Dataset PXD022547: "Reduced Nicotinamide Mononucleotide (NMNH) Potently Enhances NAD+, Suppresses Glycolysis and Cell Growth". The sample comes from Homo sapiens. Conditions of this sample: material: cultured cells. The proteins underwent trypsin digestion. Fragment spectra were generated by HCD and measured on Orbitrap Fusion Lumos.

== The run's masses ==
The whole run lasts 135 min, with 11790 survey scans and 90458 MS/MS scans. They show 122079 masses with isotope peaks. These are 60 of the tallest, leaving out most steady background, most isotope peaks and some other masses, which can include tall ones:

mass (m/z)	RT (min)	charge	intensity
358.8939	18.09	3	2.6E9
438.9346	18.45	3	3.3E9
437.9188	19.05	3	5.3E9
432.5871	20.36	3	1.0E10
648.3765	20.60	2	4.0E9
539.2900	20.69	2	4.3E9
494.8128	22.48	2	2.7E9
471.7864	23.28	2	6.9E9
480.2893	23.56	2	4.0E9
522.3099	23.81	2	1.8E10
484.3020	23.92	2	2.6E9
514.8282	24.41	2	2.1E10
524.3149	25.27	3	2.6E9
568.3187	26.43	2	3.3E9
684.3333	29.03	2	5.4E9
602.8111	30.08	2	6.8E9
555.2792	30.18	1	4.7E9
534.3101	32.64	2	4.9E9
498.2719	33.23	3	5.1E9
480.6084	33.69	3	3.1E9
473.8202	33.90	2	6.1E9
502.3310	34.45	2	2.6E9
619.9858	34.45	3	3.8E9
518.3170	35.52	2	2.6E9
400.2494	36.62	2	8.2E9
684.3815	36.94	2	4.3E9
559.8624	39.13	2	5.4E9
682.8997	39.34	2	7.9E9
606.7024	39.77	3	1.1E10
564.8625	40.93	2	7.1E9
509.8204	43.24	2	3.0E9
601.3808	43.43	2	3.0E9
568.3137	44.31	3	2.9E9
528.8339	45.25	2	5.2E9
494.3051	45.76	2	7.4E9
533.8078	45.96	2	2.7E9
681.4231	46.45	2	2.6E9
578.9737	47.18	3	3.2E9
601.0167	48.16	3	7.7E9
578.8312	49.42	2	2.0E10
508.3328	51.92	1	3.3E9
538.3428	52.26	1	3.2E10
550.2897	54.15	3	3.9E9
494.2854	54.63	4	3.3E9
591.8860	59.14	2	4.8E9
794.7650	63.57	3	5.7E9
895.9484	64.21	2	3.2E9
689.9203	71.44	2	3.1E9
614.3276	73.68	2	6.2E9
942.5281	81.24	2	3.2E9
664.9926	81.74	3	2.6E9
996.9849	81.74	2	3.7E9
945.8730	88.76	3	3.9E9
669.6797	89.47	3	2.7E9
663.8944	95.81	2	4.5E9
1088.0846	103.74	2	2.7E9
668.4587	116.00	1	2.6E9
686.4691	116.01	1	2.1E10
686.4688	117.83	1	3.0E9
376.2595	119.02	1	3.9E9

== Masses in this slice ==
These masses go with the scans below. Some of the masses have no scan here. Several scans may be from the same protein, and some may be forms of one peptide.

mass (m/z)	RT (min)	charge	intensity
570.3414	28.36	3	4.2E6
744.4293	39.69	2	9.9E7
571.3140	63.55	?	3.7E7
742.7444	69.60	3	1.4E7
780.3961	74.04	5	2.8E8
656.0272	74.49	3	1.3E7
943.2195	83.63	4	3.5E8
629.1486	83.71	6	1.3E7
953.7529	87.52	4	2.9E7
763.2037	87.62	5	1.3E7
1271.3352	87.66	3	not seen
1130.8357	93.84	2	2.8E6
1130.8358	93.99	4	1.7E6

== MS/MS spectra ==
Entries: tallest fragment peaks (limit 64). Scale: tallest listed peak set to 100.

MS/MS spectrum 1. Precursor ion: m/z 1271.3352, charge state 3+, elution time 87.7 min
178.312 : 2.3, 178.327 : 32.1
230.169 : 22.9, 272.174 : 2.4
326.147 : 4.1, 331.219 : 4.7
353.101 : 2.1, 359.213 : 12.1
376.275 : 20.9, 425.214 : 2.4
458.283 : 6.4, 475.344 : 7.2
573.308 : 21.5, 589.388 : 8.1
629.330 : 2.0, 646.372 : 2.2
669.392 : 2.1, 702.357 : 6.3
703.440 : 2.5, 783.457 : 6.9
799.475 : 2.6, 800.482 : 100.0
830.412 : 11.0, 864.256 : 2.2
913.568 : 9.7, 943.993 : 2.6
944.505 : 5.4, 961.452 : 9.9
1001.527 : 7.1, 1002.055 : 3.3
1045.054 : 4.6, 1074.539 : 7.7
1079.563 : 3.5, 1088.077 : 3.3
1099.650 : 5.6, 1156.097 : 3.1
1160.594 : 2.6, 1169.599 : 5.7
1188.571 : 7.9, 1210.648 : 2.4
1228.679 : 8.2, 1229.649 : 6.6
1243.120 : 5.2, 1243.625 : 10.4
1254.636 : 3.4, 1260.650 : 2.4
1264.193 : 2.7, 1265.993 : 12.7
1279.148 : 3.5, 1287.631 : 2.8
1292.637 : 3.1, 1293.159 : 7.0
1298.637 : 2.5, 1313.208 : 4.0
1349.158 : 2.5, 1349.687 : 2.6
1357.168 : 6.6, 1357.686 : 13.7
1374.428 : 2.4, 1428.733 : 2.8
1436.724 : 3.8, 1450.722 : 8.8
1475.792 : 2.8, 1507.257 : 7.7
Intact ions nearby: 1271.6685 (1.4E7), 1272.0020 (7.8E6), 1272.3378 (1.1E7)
Annotation:
800.48,y5
230.17,whole tag
573.31,b3
376.28,y1
359.21,b1
830.41,b5
1243.63,b17++ iso1
961.45,b6
913.57,y6
1228.68,y8
589.39,y3
1188.57,b8
1074.54,b7
475.34,y2
783.46,y5-NH3
1357.17,b19++
458.28,b2
702.36,b4
1169.60,b16++
1099.65,y7
1243.12,b17++
331.22,a1
326.15,internal-PNN
1079.56,b15-NH3++
1088.08,b15++
1292.64,b18++
1287.63,b9
1160.59,b16-H2O++
943.99,b12++
703.44,y4
425.21,internal-PNNV
646.37,internal-K(tmt)NSS
Possible identities:
- (tmt)-EVDEQMLNVQNK(tmt)NSSYFVEWIPNNVK(tmt) | 0.99

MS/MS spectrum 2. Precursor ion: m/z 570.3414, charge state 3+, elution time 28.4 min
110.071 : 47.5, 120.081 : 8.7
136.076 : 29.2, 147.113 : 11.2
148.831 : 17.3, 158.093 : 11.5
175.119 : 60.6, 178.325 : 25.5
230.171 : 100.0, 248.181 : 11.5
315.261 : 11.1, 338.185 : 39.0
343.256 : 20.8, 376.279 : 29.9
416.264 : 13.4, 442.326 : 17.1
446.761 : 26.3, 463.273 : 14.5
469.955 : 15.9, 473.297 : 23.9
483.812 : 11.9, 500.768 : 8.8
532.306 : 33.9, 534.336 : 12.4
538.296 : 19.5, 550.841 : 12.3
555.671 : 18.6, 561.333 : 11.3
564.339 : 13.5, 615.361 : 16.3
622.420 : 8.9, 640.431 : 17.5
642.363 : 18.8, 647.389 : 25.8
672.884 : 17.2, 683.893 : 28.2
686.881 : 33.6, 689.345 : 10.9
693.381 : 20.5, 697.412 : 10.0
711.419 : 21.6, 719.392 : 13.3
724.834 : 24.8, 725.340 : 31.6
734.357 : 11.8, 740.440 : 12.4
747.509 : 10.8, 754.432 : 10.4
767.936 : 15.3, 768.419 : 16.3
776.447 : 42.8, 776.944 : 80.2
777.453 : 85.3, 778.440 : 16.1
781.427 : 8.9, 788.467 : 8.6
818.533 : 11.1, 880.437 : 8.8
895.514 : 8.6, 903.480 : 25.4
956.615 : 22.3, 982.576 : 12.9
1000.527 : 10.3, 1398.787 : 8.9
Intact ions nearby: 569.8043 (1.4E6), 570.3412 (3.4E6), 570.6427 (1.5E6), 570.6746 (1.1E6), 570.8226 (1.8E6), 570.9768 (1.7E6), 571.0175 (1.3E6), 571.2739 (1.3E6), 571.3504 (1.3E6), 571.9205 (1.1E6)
Annotation:
230.17,whole tag
175.12,y1
110.07,imm. H
683.89,y9++
647.39,b7++
711.42,b8++
343.26,b1
642.36,y5
615.36,y8++
564.34,p-H2O+++
416.26,y3
534.34,b5++
550.84,y7++
483.81,b4++
158.09,y1-NH3
315.26,a1
Possible identities:
- (tmt)-LHEK(tmt)TPEQLR | 0.99

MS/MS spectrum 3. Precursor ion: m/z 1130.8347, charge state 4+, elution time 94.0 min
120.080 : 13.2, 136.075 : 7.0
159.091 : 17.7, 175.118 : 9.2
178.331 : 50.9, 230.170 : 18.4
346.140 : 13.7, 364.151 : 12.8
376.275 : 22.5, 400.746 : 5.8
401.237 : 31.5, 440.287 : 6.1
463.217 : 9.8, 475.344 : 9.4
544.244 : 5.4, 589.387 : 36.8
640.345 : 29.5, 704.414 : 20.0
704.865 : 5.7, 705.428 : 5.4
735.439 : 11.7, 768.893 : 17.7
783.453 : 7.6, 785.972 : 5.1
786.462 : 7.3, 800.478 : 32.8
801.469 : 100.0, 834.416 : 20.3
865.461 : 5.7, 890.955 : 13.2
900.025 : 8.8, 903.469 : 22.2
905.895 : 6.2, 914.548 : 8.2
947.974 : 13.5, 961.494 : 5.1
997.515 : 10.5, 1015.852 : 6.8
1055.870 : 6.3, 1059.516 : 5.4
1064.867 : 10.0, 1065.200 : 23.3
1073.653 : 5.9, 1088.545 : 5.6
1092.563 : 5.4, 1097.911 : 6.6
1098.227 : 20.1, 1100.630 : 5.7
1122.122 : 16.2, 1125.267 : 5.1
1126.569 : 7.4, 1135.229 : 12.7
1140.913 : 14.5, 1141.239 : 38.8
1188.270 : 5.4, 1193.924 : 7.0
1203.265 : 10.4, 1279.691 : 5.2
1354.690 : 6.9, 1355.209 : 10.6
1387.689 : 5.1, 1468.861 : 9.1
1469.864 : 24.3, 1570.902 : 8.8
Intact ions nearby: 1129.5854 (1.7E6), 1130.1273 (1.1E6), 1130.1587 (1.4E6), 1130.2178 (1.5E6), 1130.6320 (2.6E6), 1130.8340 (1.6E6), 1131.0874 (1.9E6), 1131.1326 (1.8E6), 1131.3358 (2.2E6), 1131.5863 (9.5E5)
Annotation:
801.47,y5
589.39,y3
401.24,y5++
640.35,b7++
376.28,y1
834.42,b10++
704.41,y4
230.17,whole tag
159.09,imm. W
768.89,b9++
947.97,b12++
120.08,imm. F
890.96,b11++
997.52,b13++
475.34,y2
914.55,y6
136.08,imm. Y
1100.63,y7
704.87,b8++
1279.69,b7
Possible identities:
- (tmt)-MSMK(tmt)EVDEQMLNVQNK(tmt)NSSYFVEWIPN(deam)NVK(tmt) selected as M+1 | 0.90

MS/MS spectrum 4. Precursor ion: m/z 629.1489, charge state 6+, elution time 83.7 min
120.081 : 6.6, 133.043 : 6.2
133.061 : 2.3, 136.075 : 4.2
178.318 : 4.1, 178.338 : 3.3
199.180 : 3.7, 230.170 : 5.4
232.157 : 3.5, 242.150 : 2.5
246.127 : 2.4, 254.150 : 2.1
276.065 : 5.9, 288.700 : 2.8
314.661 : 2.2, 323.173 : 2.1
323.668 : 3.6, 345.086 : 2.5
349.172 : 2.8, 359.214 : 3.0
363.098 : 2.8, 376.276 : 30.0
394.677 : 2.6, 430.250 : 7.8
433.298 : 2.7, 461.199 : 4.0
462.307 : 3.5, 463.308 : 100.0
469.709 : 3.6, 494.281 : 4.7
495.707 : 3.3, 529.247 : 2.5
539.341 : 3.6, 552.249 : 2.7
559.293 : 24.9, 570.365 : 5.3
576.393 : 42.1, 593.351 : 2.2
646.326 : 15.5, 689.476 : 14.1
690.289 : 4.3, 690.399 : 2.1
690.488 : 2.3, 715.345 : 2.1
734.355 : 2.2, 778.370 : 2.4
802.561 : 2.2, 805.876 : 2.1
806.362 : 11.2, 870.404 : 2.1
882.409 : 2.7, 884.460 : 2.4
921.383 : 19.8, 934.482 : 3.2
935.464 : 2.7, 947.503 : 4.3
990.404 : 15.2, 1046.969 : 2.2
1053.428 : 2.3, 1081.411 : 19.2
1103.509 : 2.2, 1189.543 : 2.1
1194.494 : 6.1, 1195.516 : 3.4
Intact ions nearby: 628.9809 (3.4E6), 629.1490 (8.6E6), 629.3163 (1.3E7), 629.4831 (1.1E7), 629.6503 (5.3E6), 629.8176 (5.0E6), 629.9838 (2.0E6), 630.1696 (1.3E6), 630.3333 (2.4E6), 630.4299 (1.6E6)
Annotation:
463.31,y2
576.39,y3
376.28,y1
559.29,b3
921.38,b6
1081.41,b7
646.33,b4
689.48,y4
806.36,b5
430.25,b2
120.08,imm. F
133.04,imm. C(cam)
1194.49,b8
276.07,internal-C(cam)D
230.17,whole tag
232.16,y2++
359.21,b1
288.70,y3++
363.10,internal-SC(cam)D
242.15,internal-LQ
345.09,internal-SC(cam)D-H2O
1046.97,b16++
1103.51,b17++
802.56,y5
Possible identities:
- (tmt)-EAESC(cam)DC(cam)LQGFQLTHSLGGGTGSGMGTLLISK(tmt) | 0.70
- (tmt)-EAESC(cam)DC(cam)LQGFQLTHSLGGGTGSGMGTLLLSK(tmt) | 0.20
Leucine and isoleucine cannot be told apart here.

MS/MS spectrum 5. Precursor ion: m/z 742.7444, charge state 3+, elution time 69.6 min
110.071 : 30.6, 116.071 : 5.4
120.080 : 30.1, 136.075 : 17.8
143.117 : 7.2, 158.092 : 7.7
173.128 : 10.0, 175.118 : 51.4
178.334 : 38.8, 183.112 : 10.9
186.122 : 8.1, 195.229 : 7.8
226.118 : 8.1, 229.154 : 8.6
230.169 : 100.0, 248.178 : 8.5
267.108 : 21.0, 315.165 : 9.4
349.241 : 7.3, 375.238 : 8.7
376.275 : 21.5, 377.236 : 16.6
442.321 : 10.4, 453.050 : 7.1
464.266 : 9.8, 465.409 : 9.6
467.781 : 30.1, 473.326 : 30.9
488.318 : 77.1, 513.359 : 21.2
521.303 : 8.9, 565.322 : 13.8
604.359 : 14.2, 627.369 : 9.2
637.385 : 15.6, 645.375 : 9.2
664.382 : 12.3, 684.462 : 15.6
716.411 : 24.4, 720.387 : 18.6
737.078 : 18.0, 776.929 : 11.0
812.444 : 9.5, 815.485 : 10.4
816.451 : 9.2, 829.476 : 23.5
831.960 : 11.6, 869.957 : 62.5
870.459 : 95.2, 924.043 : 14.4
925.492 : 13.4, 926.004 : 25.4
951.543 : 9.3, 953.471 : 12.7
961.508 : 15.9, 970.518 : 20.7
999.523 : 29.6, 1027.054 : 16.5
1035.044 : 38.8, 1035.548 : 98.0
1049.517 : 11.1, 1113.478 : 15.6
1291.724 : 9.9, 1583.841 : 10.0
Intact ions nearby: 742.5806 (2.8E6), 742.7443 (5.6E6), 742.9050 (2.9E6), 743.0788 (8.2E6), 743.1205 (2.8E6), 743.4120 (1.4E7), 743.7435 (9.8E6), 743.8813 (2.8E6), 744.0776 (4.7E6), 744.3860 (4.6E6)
Annotation:
230.17,whole tag
870.46,b11++ iso1
488.32,y4
869.96,b11++
175.12,y1
120.08,imm. F
720.39,b8++
737.08,p-NH3+++
377.24,b1
961.51,b13-NH3++
637.39,y9++
565.32,b3
925.49,y14++
953.47,b6
664.38,b4
776.93,b9++
464.27,b2
812.44,b10++
375.24,y3
158.09,y1-NH3
349.24,a1
Possible identities:
- (tmt)-FSTVC(cam)EEK(tmt)LADLSLR | 0.99

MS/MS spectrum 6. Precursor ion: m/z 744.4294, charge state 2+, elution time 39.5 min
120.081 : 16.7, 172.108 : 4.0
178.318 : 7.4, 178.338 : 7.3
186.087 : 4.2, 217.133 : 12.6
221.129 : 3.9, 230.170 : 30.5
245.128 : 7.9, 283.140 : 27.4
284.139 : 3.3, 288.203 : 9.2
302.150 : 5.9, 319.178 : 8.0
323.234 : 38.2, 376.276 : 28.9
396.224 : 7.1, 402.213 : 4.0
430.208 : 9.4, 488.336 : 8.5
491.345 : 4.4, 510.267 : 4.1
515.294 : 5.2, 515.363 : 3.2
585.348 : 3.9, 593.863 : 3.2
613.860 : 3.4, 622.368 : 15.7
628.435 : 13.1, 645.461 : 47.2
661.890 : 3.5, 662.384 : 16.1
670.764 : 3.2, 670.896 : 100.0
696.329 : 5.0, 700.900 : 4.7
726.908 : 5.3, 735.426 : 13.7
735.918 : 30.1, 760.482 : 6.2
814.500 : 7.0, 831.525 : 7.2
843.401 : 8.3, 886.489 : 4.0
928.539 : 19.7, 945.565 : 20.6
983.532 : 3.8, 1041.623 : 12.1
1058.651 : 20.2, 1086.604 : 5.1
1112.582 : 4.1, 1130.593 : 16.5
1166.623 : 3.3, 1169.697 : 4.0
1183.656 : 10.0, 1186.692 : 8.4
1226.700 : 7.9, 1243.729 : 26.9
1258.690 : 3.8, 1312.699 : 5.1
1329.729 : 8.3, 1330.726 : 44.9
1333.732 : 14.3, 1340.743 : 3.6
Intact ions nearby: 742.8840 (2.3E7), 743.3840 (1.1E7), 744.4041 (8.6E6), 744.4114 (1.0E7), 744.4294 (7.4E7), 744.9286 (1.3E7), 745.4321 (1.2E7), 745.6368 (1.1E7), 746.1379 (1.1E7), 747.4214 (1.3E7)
Annotation:
670.90,y10++
645.46,y3
230.17,whole tag
735.92,p-NH3++
376.28,y1
283.14,internal-PGQ
1243.73,y9
945.57,y6
1058.65,y7
928.54,y6-NH3
120.08,imm. F
662.38,y10-NH3++
622.37,y9++
735.43,p-H2O++
628.44,y3-NH3
217.13,a2
1041.62,y7-NH3
430.21,b4
843.40,b8
1226.70,y9-NH3
245.13,b2
831.53,y5
396.22,internal-PGQL
814.50,y5-NH3
760.48,y4
302.15,b3
186.09,internal-GQ
1112.58,b10
510.27,internal-PGQLN
402.21,a4
585.35,y8-NH3++
661.89,y10-H2O++
613.86,y9-NH3++
284.14,b3-H2O
593.86,y8++
Possible identities:
- FPGQLNADLRK(tmt) | 0.99

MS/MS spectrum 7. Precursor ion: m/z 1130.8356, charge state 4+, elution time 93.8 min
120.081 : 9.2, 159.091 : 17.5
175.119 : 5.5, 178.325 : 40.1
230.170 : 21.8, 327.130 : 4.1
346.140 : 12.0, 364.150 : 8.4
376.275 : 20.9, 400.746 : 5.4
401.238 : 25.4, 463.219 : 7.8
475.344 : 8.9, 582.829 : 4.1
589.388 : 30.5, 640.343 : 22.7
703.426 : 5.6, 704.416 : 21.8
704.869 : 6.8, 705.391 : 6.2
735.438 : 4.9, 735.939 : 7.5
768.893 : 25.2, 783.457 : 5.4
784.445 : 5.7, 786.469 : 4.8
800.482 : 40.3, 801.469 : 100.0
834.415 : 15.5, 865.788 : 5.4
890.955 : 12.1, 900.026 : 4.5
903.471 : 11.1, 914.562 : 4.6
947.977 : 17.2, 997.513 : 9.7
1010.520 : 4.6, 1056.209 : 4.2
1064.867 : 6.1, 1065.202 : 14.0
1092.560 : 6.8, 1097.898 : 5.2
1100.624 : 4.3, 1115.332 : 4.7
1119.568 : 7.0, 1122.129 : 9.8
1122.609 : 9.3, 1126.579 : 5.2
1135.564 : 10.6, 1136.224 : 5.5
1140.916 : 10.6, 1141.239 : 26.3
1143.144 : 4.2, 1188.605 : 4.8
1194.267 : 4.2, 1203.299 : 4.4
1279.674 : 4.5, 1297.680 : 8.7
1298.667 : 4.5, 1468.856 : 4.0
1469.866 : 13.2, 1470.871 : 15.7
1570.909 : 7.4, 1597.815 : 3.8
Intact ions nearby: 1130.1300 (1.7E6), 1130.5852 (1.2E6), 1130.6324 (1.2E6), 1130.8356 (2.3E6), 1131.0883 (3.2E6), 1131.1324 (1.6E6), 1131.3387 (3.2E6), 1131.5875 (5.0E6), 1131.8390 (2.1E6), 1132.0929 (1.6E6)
Annotation:
801.47,y5
589.39,y3
401.24,y5++
768.89,b9++
640.34,b7++
704.42,y4
230.17,whole tag
376.28,y1
159.09,imm. W
947.98,b12++
834.42,b10++
890.96,b11++
997.51,b13++
120.08,imm. F
475.34,y2
704.87,b8++
784.45,y5-NH3
914.56,y6
1279.67,b7
1100.62,y7
582.83,b6++
327.13,internal-PN(deam)N
Possible identities:
- (tmt)-MSMK(tmt)EVDEQMLNVQNK(tmt)NSSYFVEWIPN(deam)NVK(tmt) selected as M+1 | 0.85

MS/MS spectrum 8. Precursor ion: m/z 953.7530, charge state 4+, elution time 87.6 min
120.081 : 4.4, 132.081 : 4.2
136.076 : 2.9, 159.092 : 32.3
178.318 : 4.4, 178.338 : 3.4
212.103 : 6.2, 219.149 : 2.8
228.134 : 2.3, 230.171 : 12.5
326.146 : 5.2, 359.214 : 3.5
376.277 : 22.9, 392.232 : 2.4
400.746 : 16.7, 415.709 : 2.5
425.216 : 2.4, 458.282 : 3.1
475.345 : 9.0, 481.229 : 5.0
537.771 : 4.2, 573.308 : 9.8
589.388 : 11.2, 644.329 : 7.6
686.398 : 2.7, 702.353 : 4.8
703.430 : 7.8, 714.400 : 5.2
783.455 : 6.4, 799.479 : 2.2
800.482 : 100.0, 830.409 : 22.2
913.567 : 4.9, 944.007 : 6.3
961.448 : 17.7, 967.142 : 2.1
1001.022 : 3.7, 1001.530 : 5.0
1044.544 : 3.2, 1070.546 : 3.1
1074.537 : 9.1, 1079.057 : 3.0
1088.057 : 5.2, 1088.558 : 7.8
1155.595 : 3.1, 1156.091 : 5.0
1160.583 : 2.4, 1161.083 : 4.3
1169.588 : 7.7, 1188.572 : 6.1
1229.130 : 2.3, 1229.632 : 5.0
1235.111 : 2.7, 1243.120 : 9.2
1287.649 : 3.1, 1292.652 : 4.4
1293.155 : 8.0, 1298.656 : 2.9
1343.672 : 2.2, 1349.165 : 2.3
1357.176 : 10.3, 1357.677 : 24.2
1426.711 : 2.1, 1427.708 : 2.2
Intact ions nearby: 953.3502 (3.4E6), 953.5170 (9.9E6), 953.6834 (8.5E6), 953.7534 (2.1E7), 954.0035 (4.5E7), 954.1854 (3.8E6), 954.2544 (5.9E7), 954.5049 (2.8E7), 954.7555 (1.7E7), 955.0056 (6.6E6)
Same neutral mass as scan 1, at another charge and at about the same time. The peaks in common include that scan's b18++, b19++, y1, y2, y3, y4, y5 and y6.
Annotation:
800.48,y5
159.09,imm. W
1357.68,b19++ iso1
376.28,y1
830.41,b5
961.45,b6
400.75,y5++
230.17,whole tag
589.39,y3
1357.18,b19++
573.31,b3
1243.12,b17++
1074.54,b7
475.35,y2
1293.16,b18++ iso1
703.43,y4
1088.56,b15++ iso1
1169.59,b16++
783.46,y5-NH3
944.01,b12++
212.10,internal-PN
1188.57,b8
326.15,internal-PNN
1088.06,b15++
1001.53,b13++ iso1
913.57,y6
702.35,b4
1292.65,b18++
120.08,imm. F
1161.08,b16-NH3++
1001.02,b13++
359.21,b1
1044.54,b14++
458.28,b2
1287.65,b9
1079.06,b15-H2O++
136.08,imm. Y
686.40,y4-NH3
425.22,internal-PNNV
392.23,y5-NH3++
1160.58,b16-H2O++
228.13,internal-LN
Possible identities:
- (tmt)-EVDEQMLNVQNK(tmt)NSSYFVEWIPNNVK(tmt) | 0.99

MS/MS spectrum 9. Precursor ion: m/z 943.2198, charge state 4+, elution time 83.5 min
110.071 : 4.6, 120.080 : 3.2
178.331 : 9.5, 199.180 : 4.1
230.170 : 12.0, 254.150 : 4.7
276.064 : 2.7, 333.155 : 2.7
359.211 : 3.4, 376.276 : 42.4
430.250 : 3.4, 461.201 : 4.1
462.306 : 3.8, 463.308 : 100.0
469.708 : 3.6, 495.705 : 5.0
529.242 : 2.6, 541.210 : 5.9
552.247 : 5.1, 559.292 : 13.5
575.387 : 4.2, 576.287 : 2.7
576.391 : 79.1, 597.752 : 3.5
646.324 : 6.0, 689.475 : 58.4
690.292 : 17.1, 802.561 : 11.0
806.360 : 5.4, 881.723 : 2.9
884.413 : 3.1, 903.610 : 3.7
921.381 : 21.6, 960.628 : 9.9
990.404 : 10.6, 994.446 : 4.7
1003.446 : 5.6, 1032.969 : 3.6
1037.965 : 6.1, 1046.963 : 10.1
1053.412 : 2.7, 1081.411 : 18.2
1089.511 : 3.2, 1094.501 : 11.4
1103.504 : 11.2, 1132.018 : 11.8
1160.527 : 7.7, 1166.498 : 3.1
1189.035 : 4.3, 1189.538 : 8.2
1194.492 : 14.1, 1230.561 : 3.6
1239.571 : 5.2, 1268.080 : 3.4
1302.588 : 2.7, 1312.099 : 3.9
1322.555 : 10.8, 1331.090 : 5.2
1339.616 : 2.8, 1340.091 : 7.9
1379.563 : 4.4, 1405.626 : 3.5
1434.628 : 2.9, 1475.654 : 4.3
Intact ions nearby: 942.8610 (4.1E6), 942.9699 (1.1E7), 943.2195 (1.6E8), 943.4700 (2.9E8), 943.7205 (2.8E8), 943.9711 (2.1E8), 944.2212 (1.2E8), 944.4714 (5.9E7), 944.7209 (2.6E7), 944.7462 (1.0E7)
Annotation:
463.31,y2
576.39,y3
689.48,y4
376.28,y1
921.38,b6
1081.41,b7
1194.49,b8
559.29,b3
230.17,whole tag
1132.02,b18++
1094.50,b17-H2O++
1103.50,b17++
802.56,y5
1322.56,b9
1046.96,b16++
960.63,y7
1189.54,b20++ iso1
1340.09,b24++
1160.53,b19++
1037.97,b16-H2O++
646.32,b4
1003.45,b15++
806.36,b5
1239.57,b21++
1331.09,b24-H2O++
994.45,b15-H2O++
110.07,imm. H
1379.56,b10
1189.04,b20++
1475.65,b27-H2O++
903.61,y6
1230.56,b21-H2O++
1405.63,b25++
430.25,b2
1268.08,b22++
359.21,b1
120.08,imm. F
1166.50,a8
333.16,internal-QGF
1053.41,a7
1302.59,b23-H2O++
276.06,internal-C(cam)D
Possible identities:
- (tmt)-EAESC(cam)DC(cam)LQGFQLTHSLGGGTGSGMGTLLISK(tmt) | 0.75
- (tmt)-EAESC(cam)DC(cam)LQGFQLTHSLGGGTGSGMGTLLLSK(tmt) | 0.20
Leucine and isoleucine cannot be told apart here.

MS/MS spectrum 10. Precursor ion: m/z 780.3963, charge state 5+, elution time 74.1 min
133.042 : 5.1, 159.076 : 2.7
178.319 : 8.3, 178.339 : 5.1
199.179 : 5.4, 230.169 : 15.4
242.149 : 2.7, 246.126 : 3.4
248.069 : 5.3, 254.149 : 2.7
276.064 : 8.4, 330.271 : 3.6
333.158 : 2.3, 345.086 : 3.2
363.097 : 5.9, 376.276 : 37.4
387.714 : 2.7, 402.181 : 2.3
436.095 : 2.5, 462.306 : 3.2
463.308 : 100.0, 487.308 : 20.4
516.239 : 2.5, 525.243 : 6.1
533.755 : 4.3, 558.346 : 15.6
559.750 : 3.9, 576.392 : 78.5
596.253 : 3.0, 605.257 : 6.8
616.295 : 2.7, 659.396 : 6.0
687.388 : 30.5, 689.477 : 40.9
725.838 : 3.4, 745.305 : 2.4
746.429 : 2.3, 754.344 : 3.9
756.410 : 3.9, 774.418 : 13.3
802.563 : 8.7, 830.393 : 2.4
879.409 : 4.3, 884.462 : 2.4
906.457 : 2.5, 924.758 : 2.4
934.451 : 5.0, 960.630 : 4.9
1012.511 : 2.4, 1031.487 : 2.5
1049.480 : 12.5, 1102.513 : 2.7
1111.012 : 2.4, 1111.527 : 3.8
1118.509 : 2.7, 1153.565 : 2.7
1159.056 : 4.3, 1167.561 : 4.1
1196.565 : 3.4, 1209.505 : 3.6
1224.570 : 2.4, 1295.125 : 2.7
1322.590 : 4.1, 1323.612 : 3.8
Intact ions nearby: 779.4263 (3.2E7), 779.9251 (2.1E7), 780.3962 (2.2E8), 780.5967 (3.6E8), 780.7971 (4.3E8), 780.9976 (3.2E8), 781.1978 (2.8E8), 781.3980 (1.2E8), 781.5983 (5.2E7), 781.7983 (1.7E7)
Annotation:
463.31,y2
576.39,y3
689.48,y4
376.28,y1
687.39,b4
487.31,b2
558.35,b3
230.17,whole tag
774.42,b5
1049.48,b7
802.56,y5
276.06,internal-C(cam)D
605.26,b8++
525.24,b7++
659.40,a4
363.10,internal-SC(cam)D
248.07,internal-SC(cam)
133.04,imm. C(cam)
934.45,b6
960.63,y7
1159.06,b18-NH3++
1322.59,b9
1167.56,b18++
754.34,b11++
756.41,b5-H2O
1323.61,b23-NH3++
330.27,a1
1209.51,b8
725.84,b10++
345.09,internal-SC(cam)D-H2O
596.25,b8-H2O++
387.71,b5++
159.08,internal-GT
1102.51,b17-NH3++
242.15,internal-LQ
436.10,internal-C(cam)DC(cam)
906.46,a6
516.24,b7-H2O++
1224.57,b20++
1111.01,b17++
402.18,internal-C(cam)LQ
333.16,internal-QGF
746.43,a5
Possible identities:
- K(tmt)EAESC(cam)DC(cam)LQGFQLTHSLGGGTGSGMGTLLISK(tmt) | 0.65
- K(tmt)EAESC(cam)DC(cam)LQGFQLTHSLGGGTGSGMGTLLLSK(tmt) | 0.30
Leucine and isoleucine cannot be told apart here.

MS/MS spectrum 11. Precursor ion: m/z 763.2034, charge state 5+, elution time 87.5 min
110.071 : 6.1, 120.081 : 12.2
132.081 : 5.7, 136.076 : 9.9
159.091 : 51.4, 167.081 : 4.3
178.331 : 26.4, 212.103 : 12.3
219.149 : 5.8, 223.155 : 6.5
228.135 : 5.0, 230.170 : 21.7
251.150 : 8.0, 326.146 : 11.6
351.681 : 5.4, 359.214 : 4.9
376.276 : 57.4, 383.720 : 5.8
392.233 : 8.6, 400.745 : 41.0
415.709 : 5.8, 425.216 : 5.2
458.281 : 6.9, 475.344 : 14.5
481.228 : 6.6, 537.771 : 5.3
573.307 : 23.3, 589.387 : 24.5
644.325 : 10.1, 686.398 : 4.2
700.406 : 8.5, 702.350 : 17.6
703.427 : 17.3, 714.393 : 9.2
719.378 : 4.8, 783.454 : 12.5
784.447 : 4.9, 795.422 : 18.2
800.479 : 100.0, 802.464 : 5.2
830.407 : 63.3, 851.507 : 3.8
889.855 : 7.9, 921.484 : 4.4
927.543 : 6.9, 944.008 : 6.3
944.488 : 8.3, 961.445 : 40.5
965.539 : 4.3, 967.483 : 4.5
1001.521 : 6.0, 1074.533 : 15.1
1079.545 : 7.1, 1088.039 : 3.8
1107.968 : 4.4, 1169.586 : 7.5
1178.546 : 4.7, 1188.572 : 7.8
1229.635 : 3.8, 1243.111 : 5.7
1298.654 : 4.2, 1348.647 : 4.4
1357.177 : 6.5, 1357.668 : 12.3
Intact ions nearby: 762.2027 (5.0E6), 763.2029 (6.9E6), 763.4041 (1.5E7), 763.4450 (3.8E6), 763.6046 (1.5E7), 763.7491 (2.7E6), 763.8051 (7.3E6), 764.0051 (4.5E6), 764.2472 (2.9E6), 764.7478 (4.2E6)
Same neutral mass as scan 8, at another charge and at about the same time. Shared peaks include scan 8's b17++, b19++, y1, y2, y3, y4, y5 and y5++.
Annotation:
800.48,y5
830.41,b5
376.28,y1
159.09,imm. W
400.75,y5++
961.45,b6
589.39,y3
573.31,b3
230.17,whole tag
702.35,b4
703.43,y4
1074.53,b7
475.34,y2
783.45,y5-NH3
212.10,internal-PN
1357.67,b19++ iso1
120.08,imm. F
326.15,internal-PNN
136.08,imm. Y
392.23,y5-NH3++
1188.57,b8
1169.59,b16++
1079.55,b15-NH3++
458.28,b2
1357.18,b19++
944.01,b12++
1243.11,b17++
425.22,internal-PNNV
228.14,internal-LN
359.21,b1
686.40,y4-NH3
Possible identities:
- (tmt)-EVDEQMLNVQNK(tmt)NSSYFVEWIPNNVK(tmt) | 0.99

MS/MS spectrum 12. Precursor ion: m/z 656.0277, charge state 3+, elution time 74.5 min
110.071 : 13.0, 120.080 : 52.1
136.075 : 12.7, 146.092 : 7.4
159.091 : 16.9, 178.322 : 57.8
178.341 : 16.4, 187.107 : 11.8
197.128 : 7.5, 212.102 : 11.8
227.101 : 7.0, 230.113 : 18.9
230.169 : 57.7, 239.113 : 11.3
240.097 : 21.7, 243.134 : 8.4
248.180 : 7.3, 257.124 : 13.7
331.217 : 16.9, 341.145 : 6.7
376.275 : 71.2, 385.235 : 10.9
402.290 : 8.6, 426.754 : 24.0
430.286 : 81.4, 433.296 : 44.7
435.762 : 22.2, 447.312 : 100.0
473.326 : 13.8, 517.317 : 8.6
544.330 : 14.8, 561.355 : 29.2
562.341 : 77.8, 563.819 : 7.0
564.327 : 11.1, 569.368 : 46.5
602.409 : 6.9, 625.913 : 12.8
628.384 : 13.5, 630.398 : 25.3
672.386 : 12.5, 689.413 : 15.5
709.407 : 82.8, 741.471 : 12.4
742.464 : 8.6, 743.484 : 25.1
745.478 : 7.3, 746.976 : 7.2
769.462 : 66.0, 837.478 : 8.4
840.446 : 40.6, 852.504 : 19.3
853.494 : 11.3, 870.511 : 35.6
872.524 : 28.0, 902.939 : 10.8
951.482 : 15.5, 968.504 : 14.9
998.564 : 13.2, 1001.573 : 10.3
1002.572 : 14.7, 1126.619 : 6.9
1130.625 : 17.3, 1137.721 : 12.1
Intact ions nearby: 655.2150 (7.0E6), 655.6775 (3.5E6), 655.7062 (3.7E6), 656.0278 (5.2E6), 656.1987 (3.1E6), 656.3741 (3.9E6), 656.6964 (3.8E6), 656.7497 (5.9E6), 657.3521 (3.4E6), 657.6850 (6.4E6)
Annotation:
447.31,y2
709.41,y4
430.29,b2
562.34,y3
376.28,y1
769.46,b5
230.17,whole tag
120.08,imm. F
840.45,y5
870.51,b6
852.50,b6-H2O
230.11,internal-TQ
331.22,b1
951.48,y6-NH3
968.50,y6
544.33,y3-H2O
257.12,internal-QQ
998.56,b7
741.47,a5
212.10,internal-TQ-H2O
402.29,a2
243.13,internal-EL
197.13,internal-VP
227.10,internal-PE
1126.62,b8
Possible identities:
- (tmt)-TVPELTQQMFDAK(tmt) | 0.99

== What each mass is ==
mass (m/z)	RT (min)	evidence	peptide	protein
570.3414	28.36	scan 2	(tmt)-LHEK(tmt)TPEQLR	ACSF2
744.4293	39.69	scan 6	FPGQLNADLRK(tmt)	TUBB4B (or a close relative)
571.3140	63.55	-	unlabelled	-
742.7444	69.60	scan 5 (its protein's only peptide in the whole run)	(tmt)-FSTVC(cam)EEK(tmt)LADLSLR	WASHC3 (rests on one peptide)
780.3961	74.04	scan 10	K(tmt)EAESC(cam)DC(cam)LQGFQLTHSLGGGTGSGMGTLLISK(tmt) (I or L uncertain)	TUBB4B (or a close relative)
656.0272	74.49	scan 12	(tmt)-TVPELTQQMFDAK(tmt)	TUBB4B (or a close relative)
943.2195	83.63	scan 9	(tmt)-EAESC(cam)DC(cam)LQGFQLTHSLGGGTGSGMGTLLISK(tmt) (I or L uncertain)	TUBB4B (or a close relative)
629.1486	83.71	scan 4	(tmt)-EAESC(cam)DC(cam)LQGFQLTHSLGGGTGSGMGTLLISK(tmt) (I or L uncertain)	TUBB4B (or a close relative)
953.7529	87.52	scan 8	(tmt)-EVDEQMLNVQNK(tmt)NSSYFVEWIPNNVK(tmt)	TUBB4B (or a close relative)
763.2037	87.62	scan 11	(tmt)-EVDEQMLNVQNK(tmt)NSSYFVEWIPNNVK(tmt)	TUBB4B (or a close relative)
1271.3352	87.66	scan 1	(tmt)-EVDEQMLNVQNK(tmt)NSSYFVEWIPNNVK(tmt)	TUBB4B (or a close relative)
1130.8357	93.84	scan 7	(tmt)-MSMK(tmt)EVDEQMLNVQNK(tmt)NSSYFVEWIPN(deam)NVK(tmt) selected as M+1	TUBB4B (or a close relative)
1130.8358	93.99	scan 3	(tmt)-MSMK(tmt)EVDEQMLNVQNK(tmt)NSSYFVEWIPN(deam)NVK(tmt) selected as M+1	TUBB4B (or a close relative)

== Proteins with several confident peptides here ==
- Scans 1, 3, 4, 6, 7, 8, 9, 10, 11 and 12: 6 peptides of Tubulin beta-4B chain (TUBB4B, P68371). These scans cover residues 122-154, 242-252, 285-297 and 321-350 of its 445 residues. Each could also come from a close relative.